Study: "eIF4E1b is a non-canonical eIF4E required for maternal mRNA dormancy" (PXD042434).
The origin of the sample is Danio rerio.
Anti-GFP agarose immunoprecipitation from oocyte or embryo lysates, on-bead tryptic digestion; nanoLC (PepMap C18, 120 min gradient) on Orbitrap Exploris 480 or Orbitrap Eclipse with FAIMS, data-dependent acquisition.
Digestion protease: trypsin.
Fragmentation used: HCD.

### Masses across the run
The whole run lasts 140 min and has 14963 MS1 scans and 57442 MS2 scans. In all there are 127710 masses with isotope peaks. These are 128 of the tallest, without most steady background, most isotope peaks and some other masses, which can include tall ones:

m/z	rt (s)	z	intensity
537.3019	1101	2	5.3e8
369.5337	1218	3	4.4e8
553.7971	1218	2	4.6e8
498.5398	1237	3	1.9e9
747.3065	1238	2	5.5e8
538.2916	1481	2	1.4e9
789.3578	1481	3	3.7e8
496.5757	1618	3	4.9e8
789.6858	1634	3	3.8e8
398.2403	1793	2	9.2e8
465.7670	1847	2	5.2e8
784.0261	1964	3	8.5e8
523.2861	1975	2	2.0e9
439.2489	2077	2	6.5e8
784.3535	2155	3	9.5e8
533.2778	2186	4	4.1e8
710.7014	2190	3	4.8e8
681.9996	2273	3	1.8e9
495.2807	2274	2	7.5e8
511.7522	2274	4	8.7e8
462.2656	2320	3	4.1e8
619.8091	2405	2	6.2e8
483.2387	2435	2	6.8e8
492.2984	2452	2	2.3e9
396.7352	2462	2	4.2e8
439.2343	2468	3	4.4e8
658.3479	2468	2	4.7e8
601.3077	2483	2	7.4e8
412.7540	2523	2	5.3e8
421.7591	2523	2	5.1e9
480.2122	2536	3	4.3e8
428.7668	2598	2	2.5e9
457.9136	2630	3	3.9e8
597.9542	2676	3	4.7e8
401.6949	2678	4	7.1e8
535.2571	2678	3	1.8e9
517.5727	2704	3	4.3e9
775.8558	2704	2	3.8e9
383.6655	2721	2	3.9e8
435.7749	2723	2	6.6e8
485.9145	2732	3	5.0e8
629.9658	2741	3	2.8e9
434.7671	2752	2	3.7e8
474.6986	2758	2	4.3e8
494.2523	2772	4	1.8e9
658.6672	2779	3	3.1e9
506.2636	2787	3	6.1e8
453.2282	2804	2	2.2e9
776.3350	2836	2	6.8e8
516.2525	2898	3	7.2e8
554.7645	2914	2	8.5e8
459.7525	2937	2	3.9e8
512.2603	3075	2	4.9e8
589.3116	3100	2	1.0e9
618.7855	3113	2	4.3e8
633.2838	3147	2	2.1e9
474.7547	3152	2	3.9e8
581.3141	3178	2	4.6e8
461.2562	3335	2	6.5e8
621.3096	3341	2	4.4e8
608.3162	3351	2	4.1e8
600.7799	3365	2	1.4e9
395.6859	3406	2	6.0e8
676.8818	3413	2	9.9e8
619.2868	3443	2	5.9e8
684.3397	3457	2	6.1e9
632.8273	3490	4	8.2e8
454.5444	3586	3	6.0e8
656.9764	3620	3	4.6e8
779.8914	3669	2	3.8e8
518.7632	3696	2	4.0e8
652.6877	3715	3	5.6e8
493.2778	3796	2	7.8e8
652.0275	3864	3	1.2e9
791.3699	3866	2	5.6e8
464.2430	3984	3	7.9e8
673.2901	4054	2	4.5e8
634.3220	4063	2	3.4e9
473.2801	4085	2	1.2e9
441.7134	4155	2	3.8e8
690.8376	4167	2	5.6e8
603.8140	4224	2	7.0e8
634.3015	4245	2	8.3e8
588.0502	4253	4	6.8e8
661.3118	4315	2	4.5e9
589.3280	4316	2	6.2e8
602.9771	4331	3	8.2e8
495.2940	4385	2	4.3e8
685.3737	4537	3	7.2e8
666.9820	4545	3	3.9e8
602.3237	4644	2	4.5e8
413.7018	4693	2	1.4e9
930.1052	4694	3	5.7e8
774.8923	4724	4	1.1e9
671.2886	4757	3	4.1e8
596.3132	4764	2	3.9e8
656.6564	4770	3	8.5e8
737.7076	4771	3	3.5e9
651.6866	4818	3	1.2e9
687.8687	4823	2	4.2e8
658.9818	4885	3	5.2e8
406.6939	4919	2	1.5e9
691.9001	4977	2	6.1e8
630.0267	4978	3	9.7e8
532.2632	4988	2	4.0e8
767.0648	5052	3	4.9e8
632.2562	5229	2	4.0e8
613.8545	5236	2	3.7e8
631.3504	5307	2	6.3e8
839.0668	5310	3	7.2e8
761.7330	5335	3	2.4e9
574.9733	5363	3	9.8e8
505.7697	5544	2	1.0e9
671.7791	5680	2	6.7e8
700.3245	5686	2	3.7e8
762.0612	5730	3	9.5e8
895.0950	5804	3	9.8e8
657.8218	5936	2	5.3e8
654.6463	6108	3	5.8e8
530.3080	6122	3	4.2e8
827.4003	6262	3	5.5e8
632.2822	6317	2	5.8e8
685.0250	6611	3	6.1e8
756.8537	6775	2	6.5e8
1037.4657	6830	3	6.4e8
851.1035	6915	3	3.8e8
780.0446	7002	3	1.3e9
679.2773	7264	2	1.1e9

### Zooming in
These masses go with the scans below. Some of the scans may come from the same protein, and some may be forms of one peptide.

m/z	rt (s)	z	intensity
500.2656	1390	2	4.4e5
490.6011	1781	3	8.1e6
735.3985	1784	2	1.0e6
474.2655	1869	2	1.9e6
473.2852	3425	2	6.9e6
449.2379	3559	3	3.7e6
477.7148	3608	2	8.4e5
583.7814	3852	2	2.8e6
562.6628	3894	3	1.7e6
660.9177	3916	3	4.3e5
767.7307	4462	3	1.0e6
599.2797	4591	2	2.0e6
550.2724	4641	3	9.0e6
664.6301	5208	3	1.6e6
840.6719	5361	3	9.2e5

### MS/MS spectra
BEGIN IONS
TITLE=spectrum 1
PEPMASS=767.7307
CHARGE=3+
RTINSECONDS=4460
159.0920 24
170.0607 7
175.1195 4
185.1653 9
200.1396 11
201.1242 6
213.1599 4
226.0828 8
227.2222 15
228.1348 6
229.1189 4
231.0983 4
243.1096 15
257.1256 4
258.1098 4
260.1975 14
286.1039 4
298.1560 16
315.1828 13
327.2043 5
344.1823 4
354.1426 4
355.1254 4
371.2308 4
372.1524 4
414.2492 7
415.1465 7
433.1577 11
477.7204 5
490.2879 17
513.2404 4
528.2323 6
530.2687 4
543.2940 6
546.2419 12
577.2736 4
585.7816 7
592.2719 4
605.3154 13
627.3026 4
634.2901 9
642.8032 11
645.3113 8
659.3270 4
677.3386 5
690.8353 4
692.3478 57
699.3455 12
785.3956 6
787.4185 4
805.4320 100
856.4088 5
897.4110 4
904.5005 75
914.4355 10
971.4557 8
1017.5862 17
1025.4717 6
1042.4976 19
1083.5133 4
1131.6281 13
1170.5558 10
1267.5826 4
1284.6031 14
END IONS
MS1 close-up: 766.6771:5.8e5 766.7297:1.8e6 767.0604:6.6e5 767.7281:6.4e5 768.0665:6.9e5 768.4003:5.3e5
Leading candidate: WKVENQEGAQNLVISDTELK, very strong, 99%
What each peak is: imm W = 159.0920, internal-LV-CO = 185.1653, internal-NL-CO = 200.1396, internal-IS = 201.1242, internal-LV = 213.1599, internal-NL = 228.1348, internal-VE = 229.1189, internal-TE = 231.0983, internal-NQ = 243.1096, internal-GAQ = 257.1256, internal-QE = 258.1098, y2 = 260.1975, b2-NH3 = 298.1560, b2 = 315.1828, internal-NLV = 327.2043, internal-TEL = 344.1823, internal-ENQ-H2O = 354.1426, y3-H2O = 371.2308, internal-ENQ = 372.1524, b3 = 414.2492, internal-SDTE = 433.1577, b8-NH3^2 = 477.7204, y4 = 490.2879, b9-NH3^2 = 513.2404, b4 = 543.2940, b10-NH3^2 = 577.2736, b10^2 = 585.7816, y5 = 605.3154, b11-NH3^2 = 634.2901, b11^2 = 642.8032, b12-NH3^2 = 690.8353, y6 = 692.3478, b12^2 = 699.3455, b6 = 785.3956, y7-H2O = 787.4185, y7 = 805.4320, b7-NH3 = 897.4110, y8 = 904.5005, b7 = 914.4355, b8 = 971.4557, y9 = 1017.5862, b9-NH3 = 1025.4717, b9 = 1042.4976, y10 = 1131.6281, b10 = 1170.5558, b11-NH3 = 1267.5826, b11 = 1284.6031

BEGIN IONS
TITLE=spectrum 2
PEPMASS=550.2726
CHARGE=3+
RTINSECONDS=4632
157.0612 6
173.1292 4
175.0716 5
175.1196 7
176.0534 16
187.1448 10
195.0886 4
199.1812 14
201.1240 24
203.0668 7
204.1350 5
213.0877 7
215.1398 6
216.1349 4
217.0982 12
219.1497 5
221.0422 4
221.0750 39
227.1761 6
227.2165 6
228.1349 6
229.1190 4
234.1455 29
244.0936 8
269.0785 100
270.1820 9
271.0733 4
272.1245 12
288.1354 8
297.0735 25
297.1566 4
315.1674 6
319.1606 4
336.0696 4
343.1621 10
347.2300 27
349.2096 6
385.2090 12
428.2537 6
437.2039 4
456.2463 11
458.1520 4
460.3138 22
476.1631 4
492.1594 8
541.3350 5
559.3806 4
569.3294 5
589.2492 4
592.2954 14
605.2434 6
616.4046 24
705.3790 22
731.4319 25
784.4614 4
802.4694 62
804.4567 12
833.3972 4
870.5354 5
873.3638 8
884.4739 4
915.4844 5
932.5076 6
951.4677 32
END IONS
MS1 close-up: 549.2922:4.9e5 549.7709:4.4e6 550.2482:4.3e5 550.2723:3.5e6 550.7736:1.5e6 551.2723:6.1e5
Leading candidate: SDEGSLQQVINETTK, strong, 90%
What each peak is: a2 = 175.0716, b2 = 203.0668, y5-NH3^2 = 288.1354, y3 = 349.2096, b5-H2O = 458.1520, b5 = 476.1631, b6 = 589.2492, y5 = 592.2954, y6 = 705.3790, y8-NH3 = 915.4844, y8 = 932.5076

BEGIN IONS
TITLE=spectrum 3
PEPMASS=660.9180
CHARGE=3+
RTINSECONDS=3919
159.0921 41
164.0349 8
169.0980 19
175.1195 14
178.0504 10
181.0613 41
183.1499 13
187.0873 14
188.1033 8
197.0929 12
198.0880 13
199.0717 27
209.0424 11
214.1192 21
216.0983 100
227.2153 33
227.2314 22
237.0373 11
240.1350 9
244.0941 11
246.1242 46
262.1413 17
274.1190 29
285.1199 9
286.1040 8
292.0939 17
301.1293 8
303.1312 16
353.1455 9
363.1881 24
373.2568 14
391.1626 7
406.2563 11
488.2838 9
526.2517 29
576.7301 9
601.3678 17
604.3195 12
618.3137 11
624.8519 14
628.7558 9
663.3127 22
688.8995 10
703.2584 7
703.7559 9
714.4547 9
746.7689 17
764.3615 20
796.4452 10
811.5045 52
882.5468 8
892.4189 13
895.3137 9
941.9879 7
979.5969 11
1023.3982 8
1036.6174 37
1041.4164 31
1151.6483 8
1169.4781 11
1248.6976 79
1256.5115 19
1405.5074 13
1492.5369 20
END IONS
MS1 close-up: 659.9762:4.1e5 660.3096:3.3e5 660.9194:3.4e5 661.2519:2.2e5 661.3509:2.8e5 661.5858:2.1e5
Leading candidate: SQSWSC[+45.9877]SQC[+45.9877]QTHYTDK, strong, 90%
What each peak is: imm W = 159.0921, a2 = 188.1033, b2-H2O = 198.0880, b2-NH3 = 199.0717, internal-SC[+45.9877]-CO = 209.0424, b2 = 216.0983, internal-SC[+45.9877] = 237.0373, internal-SW-CO = 246.1242, y2 = 262.1413, internal-SW = 274.1190, b3-H2O = 285.1199, b3-NH3 = 286.1040, internal-HY = 301.1293, b3 = 303.1312, y3 = 363.1881, y4 = 526.2517, y9-NH3^2 = 576.7301, y10^2 = 628.7558, y5 = 663.3127, y11^2 = 703.2584, y11^2 isotope = 703.7559, y12^2 = 746.7689, y6 = 764.3615, y7 = 892.4189, y8-H2O = 1023.3982, y8 = 1041.4164, y9 = 1169.4781, y10 = 1256.5115, y11 = 1405.5074, y12 = 1492.5369

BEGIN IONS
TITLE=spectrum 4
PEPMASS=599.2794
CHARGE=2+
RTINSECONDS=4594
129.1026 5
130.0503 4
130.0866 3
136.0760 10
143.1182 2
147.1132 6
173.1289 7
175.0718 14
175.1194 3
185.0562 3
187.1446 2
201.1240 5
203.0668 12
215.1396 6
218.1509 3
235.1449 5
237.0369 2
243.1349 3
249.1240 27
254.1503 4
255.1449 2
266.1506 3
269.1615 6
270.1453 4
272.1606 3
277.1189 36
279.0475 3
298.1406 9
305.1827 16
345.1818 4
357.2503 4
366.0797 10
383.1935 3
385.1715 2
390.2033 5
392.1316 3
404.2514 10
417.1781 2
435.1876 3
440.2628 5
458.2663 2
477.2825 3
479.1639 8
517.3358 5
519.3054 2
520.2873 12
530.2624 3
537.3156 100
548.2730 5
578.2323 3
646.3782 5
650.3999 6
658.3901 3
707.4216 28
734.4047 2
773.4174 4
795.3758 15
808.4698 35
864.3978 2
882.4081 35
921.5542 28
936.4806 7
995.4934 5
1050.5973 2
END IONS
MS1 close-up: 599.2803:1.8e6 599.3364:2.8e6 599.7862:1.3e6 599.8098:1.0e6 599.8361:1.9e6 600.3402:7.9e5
Leading candidate: DSLSC[+45.9877]EIVSAK, strong, 90%
What each peak is: y1-H2O = 129.1026, y1-NH3 = 130.0866, y1 = 147.1132, a2 = 175.0718, b2-H2O = 185.0562, y2-NH3 = 201.1240, b2 = 203.0668, y2 = 218.1509, b3-H2O = 298.1406, y3 = 305.1827, internal-SC[+45.9877]E = 366.0797, b4-H2O = 385.1715, internal-C[+45.9877]EI = 392.1316, y4 = 404.2514, internal-LSC[+45.9877]E = 479.1639, y5 = 517.3358, y6 = 646.3782, y7 = 795.3758, y8-H2O = 864.3978, y8 = 882.4081, y9 = 995.4934

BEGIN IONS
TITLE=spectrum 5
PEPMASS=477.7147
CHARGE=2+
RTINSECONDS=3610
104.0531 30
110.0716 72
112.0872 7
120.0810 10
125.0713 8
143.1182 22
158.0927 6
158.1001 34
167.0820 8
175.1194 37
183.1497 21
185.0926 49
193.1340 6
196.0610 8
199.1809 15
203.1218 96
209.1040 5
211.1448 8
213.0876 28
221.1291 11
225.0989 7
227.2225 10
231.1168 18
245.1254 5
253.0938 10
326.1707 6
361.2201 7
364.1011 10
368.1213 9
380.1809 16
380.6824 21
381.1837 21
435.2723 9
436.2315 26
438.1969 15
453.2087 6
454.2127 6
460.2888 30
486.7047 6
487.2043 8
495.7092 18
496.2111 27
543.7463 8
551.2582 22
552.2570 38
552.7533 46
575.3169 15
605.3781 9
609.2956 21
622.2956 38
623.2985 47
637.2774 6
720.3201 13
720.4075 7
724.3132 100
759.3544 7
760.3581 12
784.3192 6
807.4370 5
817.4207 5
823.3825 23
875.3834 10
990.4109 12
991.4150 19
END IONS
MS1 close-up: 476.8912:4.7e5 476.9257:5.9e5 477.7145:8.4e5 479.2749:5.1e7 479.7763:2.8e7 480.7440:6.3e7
Leading candidate: MVC[+45.9877]DVVSR, strong, 90%
What each peak is: imm M = 104.0531, imm R-NH3 = 112.0872, y1-NH3 = 158.0927, y1 = 175.1194, a2 = 203.1218, b2 = 231.1168, y2-NH3 = 245.1254, y3 = 361.2201, internal-VC[+45.9877]D = 364.1011, y4 = 460.2888, y5 = 575.3169, y6 = 724.3132, y7 = 823.3825
Likely co-fragmented peptide: DPLLDDHADFNR [z=3] - b2 = 213.0876, b3 = 326.1707, y3 = 436.2315, y4 = 551.2582, y5 = 622.2956, y6 = 759.3544

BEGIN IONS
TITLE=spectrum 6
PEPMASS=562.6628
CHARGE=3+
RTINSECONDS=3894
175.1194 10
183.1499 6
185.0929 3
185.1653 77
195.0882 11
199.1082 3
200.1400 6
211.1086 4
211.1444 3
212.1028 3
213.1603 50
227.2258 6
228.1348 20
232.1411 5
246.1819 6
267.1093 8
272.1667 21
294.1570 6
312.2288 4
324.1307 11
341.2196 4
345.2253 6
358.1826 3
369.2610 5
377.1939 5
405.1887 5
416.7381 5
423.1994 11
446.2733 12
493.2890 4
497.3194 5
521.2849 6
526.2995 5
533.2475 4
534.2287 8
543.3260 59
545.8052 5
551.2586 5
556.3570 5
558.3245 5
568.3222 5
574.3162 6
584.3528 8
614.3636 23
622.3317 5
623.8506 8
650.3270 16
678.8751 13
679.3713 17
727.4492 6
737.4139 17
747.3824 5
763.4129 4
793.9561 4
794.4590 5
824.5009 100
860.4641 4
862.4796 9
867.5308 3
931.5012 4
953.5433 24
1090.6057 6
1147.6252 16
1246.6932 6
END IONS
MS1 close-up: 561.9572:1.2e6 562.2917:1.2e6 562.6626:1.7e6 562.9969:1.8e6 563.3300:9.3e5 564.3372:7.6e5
Leading candidate: VLVQVGHEPLAPTLGR, very strong, 99%
What each peak is: y1 = 175.1194, internal-PL-CO = 183.1499, a2 = 185.1653, internal-GH = 195.0882, internal-PT = 199.1082, internal-VQ-CO = 200.1400, internal-PL = 211.1444, b2 = 213.1603, internal-VQ = 228.1348, y2 = 232.1411, internal-HE = 267.1093, y5^2 = 272.1667, internal-VGH = 294.1570, b3 = 312.2288, internal-GHE = 324.1307, internal-LVQ = 341.2196, y3 = 345.2253, internal-VGHE = 423.1994, y4 = 446.2733, y5-NH3 = 526.2995, y5 = 543.3260, y10^2 = 545.8052, y11^2 = 574.3162, y6 = 614.3636, y12^2 = 623.8506, y13-H2O^2 = 678.8751, y13-NH3^2 = 679.3713, y7 = 727.4492, y14^2 = 737.4139, y15^2 = 793.9561, y15^2 isotope = 794.4590, y8 = 824.5009, b8 = 862.4796, y9 = 953.5433, y10 = 1090.6057, y11 = 1147.6252, y12 = 1246.6932

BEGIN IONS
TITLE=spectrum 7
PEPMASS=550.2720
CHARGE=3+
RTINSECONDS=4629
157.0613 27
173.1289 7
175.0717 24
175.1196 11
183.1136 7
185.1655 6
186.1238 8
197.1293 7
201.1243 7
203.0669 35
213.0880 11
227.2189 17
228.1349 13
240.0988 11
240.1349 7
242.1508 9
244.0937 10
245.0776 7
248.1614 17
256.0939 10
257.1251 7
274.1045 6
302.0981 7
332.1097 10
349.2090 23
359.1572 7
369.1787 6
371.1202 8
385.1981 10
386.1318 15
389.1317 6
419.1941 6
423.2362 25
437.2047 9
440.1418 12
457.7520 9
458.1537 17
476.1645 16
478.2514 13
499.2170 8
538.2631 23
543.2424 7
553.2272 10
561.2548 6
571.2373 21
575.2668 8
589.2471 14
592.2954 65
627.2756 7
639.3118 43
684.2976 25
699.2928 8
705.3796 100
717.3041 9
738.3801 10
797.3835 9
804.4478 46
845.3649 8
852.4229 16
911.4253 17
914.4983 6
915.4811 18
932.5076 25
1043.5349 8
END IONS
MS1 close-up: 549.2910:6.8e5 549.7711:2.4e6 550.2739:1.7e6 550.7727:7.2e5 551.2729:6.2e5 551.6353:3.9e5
The same precursor as scan 2 and at about the same time. The peaks in common include that scan's b2, b5, b6, y3, y5, y6 and y8.
Leading candidate: SDEGSLQQVINETTK, very strong, 99%
What each peak is: internal-SL-CO = 173.1289, a2 = 175.0717, internal-SL-H2O = 183.1136, internal-SL = 201.1243, b2 = 203.0669, internal-QV = 228.1349, internal-LQ = 242.1508, internal-NE = 244.0937, internal-DE = 245.0776, y2 = 248.1614, internal-EGS-H2O = 256.0939, internal-QQ = 257.1251, internal-EGS = 274.1045, internal-DEG = 302.0981, b3 = 332.1097, y3 = 349.2090, b4-H2O = 371.1202, b4 = 389.1317, y8-H2O^2 = 457.7520, b5-H2O = 458.1537, b5 = 476.1645, y4 = 478.2514, a6 = 561.2548, b6-H2O = 571.2373, y5-NH3 = 575.2668, b6 = 589.2471, y5 = 592.2954, b7-H2O = 699.2928, y6 = 705.3796, b7 = 717.3041, y7 = 804.4478, b8 = 845.3649, y8-H2O = 914.4983, y8-NH3 = 915.4811, y8 = 932.5076, y9-NH3 = 1043.5349

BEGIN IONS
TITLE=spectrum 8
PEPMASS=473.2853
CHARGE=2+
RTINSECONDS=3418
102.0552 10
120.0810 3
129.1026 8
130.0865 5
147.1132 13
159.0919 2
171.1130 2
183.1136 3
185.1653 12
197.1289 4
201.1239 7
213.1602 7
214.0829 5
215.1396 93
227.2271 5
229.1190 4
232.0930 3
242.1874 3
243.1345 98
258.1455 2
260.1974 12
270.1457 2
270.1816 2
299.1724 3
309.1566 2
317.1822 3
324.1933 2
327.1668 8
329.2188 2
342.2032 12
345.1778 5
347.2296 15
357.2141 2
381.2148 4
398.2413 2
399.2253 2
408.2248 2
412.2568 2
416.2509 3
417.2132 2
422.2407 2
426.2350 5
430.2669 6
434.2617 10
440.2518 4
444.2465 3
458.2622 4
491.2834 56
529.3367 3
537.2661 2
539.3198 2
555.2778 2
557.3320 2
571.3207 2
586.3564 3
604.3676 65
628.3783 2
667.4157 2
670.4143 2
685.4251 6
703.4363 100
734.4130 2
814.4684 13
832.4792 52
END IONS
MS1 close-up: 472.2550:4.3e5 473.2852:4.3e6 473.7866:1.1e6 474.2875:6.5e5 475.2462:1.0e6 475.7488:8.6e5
Leading candidate: IEVLGSSLK, very strong, 99%
What each peak is: imm E = 102.0552, y1-H2O = 129.1026, y1-NH3 = 130.0865, y1 = 147.1132, internal-LG = 171.1130, internal-SL-H2O = 183.1136, internal-VL-CO = 185.1653, internal-SL = 201.1239, internal-VL = 213.1602, internal-GSS-H2O = 214.0829, a2 = 215.1396, internal-EV = 229.1190, internal-GSS = 232.0930, y2-H2O = 242.1874, b2 = 243.1345, internal-LGS = 258.1455, y2 = 260.1974, internal-VLG = 270.1816, b3-H2O = 324.1933, y3-H2O = 329.2188, b3 = 342.2032, internal-LGSS = 345.1778, y3 = 347.2296, internal-VLGS = 357.2141, internal-EVLG = 399.2253, y4-H2O = 416.2509, y4 = 434.2617, y5 = 491.2834, y6-H2O = 586.3564, y6 = 604.3676, y7-H2O = 685.4251, y7 = 703.4363, y8-H2O = 814.4684, y8 = 832.4792

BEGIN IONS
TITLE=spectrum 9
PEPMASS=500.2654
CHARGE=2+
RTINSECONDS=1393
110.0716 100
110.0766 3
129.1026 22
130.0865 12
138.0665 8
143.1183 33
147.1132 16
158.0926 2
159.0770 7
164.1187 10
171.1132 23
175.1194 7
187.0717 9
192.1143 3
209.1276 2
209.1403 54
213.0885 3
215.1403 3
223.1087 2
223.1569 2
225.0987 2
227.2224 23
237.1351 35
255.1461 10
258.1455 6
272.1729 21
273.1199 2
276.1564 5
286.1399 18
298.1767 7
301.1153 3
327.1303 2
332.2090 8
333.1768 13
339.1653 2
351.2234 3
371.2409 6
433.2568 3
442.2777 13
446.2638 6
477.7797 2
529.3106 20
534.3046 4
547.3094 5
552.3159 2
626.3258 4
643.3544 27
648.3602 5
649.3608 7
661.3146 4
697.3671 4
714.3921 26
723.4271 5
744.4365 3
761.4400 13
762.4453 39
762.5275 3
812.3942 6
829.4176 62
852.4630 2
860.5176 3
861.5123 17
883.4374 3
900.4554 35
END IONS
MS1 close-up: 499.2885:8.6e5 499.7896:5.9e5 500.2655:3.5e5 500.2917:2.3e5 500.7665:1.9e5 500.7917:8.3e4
Leading candidate: VADANSAVPR, very strong, 99%
What each peak is: a2 = 143.1183, y1-NH3 = 158.0926, internal-SA = 159.0770, b2 = 171.1132, y1 = 175.1194, internal-AD = 187.0717, y2-NH3 = 255.1461, a3 = 258.1455, y2 = 272.1729, internal-ANS = 273.1199, b3 = 286.1399, internal-DAN = 301.1153, b4-H2O = 339.1653, y3 = 371.2409, y4 = 442.2777, y5 = 529.3106, y6-NH3 = 626.3258, y6 = 643.3544, y7-NH3 = 697.3671, y7 = 714.3921, y8-NH3 = 812.3942, y8 = 829.4176, y9-NH3 = 883.4374, y9 = 900.4554

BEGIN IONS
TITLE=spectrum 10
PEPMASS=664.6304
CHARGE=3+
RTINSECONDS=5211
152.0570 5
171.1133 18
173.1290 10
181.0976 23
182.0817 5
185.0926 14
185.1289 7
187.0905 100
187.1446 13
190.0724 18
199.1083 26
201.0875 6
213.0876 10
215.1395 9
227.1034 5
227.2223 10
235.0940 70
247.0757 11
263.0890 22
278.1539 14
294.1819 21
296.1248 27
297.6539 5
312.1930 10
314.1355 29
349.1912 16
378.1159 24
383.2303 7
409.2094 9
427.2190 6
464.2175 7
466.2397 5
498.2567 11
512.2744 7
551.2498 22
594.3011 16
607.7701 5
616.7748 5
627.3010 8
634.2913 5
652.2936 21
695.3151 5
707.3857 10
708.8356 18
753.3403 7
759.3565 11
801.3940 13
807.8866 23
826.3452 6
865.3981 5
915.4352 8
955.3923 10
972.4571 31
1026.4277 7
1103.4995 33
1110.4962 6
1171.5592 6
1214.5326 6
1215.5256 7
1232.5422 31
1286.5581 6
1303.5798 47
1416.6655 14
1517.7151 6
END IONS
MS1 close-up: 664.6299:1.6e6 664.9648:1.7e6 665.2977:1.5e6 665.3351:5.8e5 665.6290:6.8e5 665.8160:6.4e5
Leading candidate: MMDPTLAEMGNHLSDAMK, very strong, 99%
What each peak is: internal-PT-CO = 171.1133, internal-PT-H2O = 181.0976, internal-DP-CO = 185.0926, internal-LA = 185.1289, internal-TL-CO = 187.1446, internal-PT = 199.1083, internal-AE = 201.0875, internal-DP = 213.0876, internal-TL = 215.1395, a2 = 235.0940, internal-MD = 247.0757, b2 = 263.0890, y2 = 278.1539, internal-PTL-H2O = 294.1819, internal-DPT-H2O = 296.1248, internal-PTL = 312.1930, internal-DPT = 314.1355, y3 = 349.1912, b3 = 378.1159, internal-PTLA = 383.2303, internal-DPTL = 427.2190, y4 = 464.2175, internal-PTLAE = 512.2744, y5 = 551.2498, y11-H2O^2 = 607.7701, y11^2 = 616.7748, y12^2 = 652.2936, y13^2 = 708.8356, y14^2 = 759.3565, y7 = 801.3940, y15^2 = 807.8866, y16^2 = 865.3981, y8 = 915.4352, y9 = 972.4571, y10 = 1103.4995, y11-H2O = 1214.5326, y11-NH3 = 1215.5256, y11 = 1232.5422, y12-NH3 = 1286.5581, y12 = 1303.5798, y13 = 1416.6655, y14 = 1517.7151

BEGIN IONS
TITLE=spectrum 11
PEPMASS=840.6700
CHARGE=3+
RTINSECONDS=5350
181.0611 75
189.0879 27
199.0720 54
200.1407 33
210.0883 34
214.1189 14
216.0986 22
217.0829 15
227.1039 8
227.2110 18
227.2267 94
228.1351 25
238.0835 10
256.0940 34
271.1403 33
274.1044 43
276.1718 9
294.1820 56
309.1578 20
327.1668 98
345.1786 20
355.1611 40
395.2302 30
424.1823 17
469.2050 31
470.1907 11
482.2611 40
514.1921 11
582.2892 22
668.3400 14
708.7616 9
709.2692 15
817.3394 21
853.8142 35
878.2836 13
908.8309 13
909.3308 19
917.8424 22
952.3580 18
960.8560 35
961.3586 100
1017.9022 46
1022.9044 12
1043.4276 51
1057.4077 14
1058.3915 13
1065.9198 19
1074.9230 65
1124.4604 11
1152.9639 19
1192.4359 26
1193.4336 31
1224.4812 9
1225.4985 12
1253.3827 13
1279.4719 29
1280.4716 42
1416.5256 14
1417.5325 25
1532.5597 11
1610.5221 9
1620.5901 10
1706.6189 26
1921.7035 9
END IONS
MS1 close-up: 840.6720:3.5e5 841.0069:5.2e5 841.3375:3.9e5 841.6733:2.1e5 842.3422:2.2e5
Leading candidate: ESGVNLSQSSDHSC[+45.9877]PEC[+45.9877]WSTFK, strong, 90%
What each peak is: a2 = 189.0879, b2-H2O = 199.0720, b2 = 217.0829, b3-H2O = 256.0940, internal-GVN = 271.1403, b3 = 274.1044, y2-H2O = 276.1718, y2 = 294.1820, b4-H2O = 355.1611, y3 = 395.2302, b5-H2O = 469.2050, b5-NH3 = 470.1907, y4 = 482.2611, b6-H2O = 582.2892, y5 = 668.3400, y11^2 = 708.7616, y6 = 817.3394, y15-NH3^2 = 908.8309, y15-NH3^2 isotope = 909.3308, b17-H2O^2 = 917.8424, y16^2 = 960.8560, y8 = 1043.4276, y18-NH3^2 = 1065.9198, y9 = 1192.4359, y9 isotope = 1193.4336, y10 = 1279.4719, y10 isotope = 1280.4716, y11 = 1416.5256

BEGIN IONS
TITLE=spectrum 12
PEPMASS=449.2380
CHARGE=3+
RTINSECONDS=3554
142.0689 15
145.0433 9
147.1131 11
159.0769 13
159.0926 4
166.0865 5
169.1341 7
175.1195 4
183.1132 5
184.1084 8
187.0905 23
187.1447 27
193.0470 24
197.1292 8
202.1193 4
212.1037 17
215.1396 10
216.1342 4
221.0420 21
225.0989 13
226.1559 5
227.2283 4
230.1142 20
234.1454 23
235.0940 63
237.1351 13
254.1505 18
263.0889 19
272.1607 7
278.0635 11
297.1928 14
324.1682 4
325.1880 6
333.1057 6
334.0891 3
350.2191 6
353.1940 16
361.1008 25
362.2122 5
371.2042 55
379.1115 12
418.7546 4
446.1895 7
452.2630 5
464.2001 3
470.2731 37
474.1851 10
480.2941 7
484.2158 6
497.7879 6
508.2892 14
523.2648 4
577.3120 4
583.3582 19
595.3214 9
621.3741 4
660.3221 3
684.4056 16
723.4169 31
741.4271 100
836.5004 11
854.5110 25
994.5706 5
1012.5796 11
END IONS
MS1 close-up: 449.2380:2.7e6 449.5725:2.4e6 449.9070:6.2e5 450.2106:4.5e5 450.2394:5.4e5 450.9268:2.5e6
Leading candidate: LC[+45.9877]AGTIGTIVHSK, strong, 90%
What each peak is: y1 = 147.1131, internal-GT = 159.0769, internal-TI-CO = 187.1447, internal-C[+45.9877]A-CO = 193.0470, internal-TI-H2O = 197.1292, internal-AGT-H2O = 212.1037, internal-TI = 215.1396, y2-H2O = 216.1342, internal-C[+45.9877]A = 221.0420, internal-HS = 225.0989, internal-AGT = 230.1142, y2 = 234.1454, a2 = 235.0940, internal-VH = 237.1351, internal-GTI-H2O = 254.1505, b2 = 263.0889, internal-GTI = 272.1607, internal-C[+45.9877]AG = 278.0635, internal-VHS = 324.1682, internal-IVH = 350.2191, y3-H2O = 353.1940, y7-H2O^2 = 362.2122, y3 = 371.2042, internal-C[+45.9877]AGT = 379.1115, y8-H2O^2 = 418.7546, y4-H2O = 452.2630, y4 = 470.2731, b5-H2O = 474.1851, y10-H2O^2 = 497.7879, y5 = 583.3582, y6 = 684.4056, y7-H2O = 723.4169, y7 = 741.4271, y8-H2O = 836.5004, y8 = 854.5110, y10-H2O = 994.5706, y10 = 1012.5796

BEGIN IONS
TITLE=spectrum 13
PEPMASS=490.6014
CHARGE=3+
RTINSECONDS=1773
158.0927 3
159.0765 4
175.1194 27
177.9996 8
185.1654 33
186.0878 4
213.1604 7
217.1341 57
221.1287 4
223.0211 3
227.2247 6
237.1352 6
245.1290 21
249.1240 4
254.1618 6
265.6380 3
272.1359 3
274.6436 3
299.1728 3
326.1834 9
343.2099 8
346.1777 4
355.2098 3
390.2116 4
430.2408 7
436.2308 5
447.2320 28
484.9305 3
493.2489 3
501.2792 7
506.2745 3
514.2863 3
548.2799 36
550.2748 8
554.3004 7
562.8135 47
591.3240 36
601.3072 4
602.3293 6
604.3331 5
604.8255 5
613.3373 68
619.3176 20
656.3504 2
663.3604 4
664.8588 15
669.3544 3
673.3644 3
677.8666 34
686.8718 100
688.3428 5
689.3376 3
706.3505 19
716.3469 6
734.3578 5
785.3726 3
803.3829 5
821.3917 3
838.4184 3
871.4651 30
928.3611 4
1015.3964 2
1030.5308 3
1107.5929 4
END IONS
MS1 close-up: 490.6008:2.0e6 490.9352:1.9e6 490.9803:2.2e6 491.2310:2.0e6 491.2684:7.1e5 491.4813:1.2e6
Leading candidate: PFTPRPTATASPAR, very strong, 99%
What each peak is: y1-NH3 = 158.0927, internal-AS = 159.0765, y1 = 175.1194, a2 = 217.1341, internal-FT-CO = 221.1287, b2 = 245.1290, internal-FT = 249.1240, internal-PR = 254.1618, y3-NH3 = 326.1834, y3 = 343.2099, b3 = 346.1777, internal-TPR = 355.2098, b7-H2O^2 = 390.2116, y4 = 430.2408, precursor-NH3^3 = 484.9305, y5 = 501.2792, y10^2 = 514.2863, y11-NH3^2 = 554.3004, y11^2 = 562.8135, y6 = 602.3293, y12-H2O^2 = 604.3331, y12-NH3^2 = 604.8255, y12^2 = 613.3373, y7 = 673.3644, y13-H2O^2 = 677.8666, y13^2 = 686.8718, y9 = 871.4651, y11-NH3 = 1107.5929

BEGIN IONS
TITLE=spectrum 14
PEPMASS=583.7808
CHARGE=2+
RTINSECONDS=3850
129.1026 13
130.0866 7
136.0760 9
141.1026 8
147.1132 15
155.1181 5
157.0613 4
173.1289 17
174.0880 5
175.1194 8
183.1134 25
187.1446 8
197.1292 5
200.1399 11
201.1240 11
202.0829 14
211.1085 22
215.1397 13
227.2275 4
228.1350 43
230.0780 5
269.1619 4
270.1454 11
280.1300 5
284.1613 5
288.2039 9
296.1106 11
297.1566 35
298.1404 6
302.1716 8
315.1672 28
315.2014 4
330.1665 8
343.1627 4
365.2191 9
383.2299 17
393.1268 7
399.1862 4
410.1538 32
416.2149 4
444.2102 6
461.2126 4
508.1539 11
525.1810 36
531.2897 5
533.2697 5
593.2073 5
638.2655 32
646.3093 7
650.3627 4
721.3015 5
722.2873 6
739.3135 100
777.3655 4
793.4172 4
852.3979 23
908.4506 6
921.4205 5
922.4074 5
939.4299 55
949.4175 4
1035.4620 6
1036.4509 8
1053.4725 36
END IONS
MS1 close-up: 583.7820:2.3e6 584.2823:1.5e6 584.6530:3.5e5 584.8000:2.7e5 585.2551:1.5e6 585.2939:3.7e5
Leading candidate: INSITLDNC[+45.9877]K, strong, 90%
What each peak is: y1-H2O = 129.1026, y1-NH3 = 130.0866, y1 = 147.1132, internal-SI-CO = 173.1289, internal-NS-CO = 174.0880, internal-SI-H2O = 183.1134, internal-IT-CO = 187.1446, internal-IT-H2O = 197.1292, a2 = 200.1399, internal-SI = 201.1240, internal-NS = 202.0829, b2-NH3 = 211.1085, internal-IT = 215.1397, b2 = 228.1350, internal-DN = 230.0780, internal-SIT-H2O = 284.1613, y2 = 296.1106, b3-H2O = 297.1566, b3-NH3 = 298.1404, internal-SIT = 302.1716, b3 = 315.1672, internal-TLD = 330.1665, internal-LDN = 343.1627, y3-NH3 = 393.1268, y3 = 410.1538, internal-NSIT = 416.2149, internal-TLDN = 444.2102, y8-H2O^2 = 461.2126, y4-NH3 = 508.1539, y4 = 525.1810, y5 = 638.2655, y6-H2O = 721.3015, y6-NH3 = 722.2873, y6 = 739.3135, y7 = 852.3979, y8-H2O = 921.4205, y8-NH3 = 922.4074, y8 = 939.4299, y9-H2O = 1035.4620, y9-NH3 = 1036.4509, y9 = 1053.4725

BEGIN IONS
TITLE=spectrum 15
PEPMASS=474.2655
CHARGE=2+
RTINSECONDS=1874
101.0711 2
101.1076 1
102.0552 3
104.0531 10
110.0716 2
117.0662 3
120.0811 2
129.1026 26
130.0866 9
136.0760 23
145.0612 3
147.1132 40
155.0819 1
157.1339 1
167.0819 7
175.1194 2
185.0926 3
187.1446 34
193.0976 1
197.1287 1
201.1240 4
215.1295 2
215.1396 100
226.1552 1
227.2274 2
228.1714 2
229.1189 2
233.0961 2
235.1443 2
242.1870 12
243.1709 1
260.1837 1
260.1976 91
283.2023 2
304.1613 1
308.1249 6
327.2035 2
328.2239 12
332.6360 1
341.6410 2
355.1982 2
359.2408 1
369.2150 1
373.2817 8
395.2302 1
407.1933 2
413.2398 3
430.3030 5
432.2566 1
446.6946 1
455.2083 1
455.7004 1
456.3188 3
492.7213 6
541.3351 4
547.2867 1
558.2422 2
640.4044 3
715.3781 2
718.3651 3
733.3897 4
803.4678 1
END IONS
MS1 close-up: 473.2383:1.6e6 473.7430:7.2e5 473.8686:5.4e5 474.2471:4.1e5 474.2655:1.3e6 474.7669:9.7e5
Leading candidate: none found

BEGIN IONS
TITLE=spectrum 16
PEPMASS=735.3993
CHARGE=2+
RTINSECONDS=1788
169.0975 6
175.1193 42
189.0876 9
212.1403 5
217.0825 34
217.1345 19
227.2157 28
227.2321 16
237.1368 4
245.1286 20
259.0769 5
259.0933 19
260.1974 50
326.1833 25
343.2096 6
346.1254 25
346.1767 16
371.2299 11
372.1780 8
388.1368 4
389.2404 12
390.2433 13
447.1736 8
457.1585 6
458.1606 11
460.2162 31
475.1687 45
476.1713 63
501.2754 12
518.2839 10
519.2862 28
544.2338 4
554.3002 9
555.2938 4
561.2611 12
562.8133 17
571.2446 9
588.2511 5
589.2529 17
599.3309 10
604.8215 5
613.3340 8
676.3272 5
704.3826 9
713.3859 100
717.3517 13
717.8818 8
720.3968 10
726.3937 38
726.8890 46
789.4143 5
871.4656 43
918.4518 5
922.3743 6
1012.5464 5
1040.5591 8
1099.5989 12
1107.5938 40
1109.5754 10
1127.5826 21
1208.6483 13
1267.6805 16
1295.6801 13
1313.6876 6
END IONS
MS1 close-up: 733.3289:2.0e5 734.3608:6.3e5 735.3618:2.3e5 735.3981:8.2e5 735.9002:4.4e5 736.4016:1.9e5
Same neutral mass as scan 13, in a different charge state and at about the same time. Recurring here: scan 13's b2, b3, y1, y3, y5, y9, y11^2 and y12^2.
Leading candidate: PFTPRPTATASPAR, very strong, 99%
What each peak is: y1 = 175.1193, a2 = 217.1345, b2 = 245.1286, y3-NH3 = 326.1833, y3 = 343.2096, b3 = 346.1767, y5 = 501.2754, y11-NH3^2 = 554.3002, b11-H2O^2 = 555.2938, y11^2 = 562.8133, b5 = 599.3309, y12-NH3^2 = 604.8215, y12^2 = 613.3340, precursor-H2O^2 = 726.3937, precursor-NH3^2 = 726.8890, y9 = 871.4656, b10 = 1040.5591, a11 = 1099.5989, y11-NH3 = 1107.5938, b11-H2O = 1109.5754, b11 = 1127.5826, y12-NH3 = 1208.6483, a13 = 1267.6805, b13 = 1295.6801

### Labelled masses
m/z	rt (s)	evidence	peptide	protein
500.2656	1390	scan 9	VADANSAVPR	znf687a
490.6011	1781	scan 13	PFTPRPTATASPAR	cap1
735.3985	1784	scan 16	PFTPRPTATASPAR	cap1
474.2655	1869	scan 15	unlabelled	-
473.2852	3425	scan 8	IEVLGSSLK	mtch2
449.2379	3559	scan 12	LC[+45.9877]AGTIGTIVHSK	mtch2
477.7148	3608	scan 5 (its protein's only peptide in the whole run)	MVC[+45.9877]DVVSR	gnao1a (rests on one peptide)
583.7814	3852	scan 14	INSITLDNC[+45.9877]K	cap1
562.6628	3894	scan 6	VLVQVGHEPLAPTLGR	mtch2
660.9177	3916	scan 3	SQSWSC[+45.9877]SQC[+45.9877]QTHYTDK	znf687a
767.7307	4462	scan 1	WKVENQEGAQNLVISDTELK	cap1
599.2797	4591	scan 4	DSLSC[+45.9877]EIVSAK	cap1
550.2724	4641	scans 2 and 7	SDEGSLQQVINETTK	mtch2
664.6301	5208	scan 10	MMDPTLAEMGNHLSDAMK	pdxdc1
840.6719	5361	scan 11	ESGVNLSQSSDHSC[+45.9877]PEC[+45.9877]WSTFK	znf687a

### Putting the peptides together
- Scans 1, 4, 13, 14 and 16: 4 peptides of Adenylyl cyclase-associated protein (cap1, Q6YBS2). These scans cover residues 291-304, 317-336, 355-364 and 411-421 of its 463 residues.
- Scans 2, 6, 7, 8 and 12: 4 peptides of Mitochondrial carrier homolog 2 (mtch2, Q9PUL9). These scans cover residues 26-41, 78-90 and 100-123 of its 300 residues.
- Scans 3, 9 and 11: 3 peptides of Zinc finger protein 687a isoform X1 (znf687a, A0AC58HGY0). These scans cover residues 685-706 and 945-970 of its 1246 residues.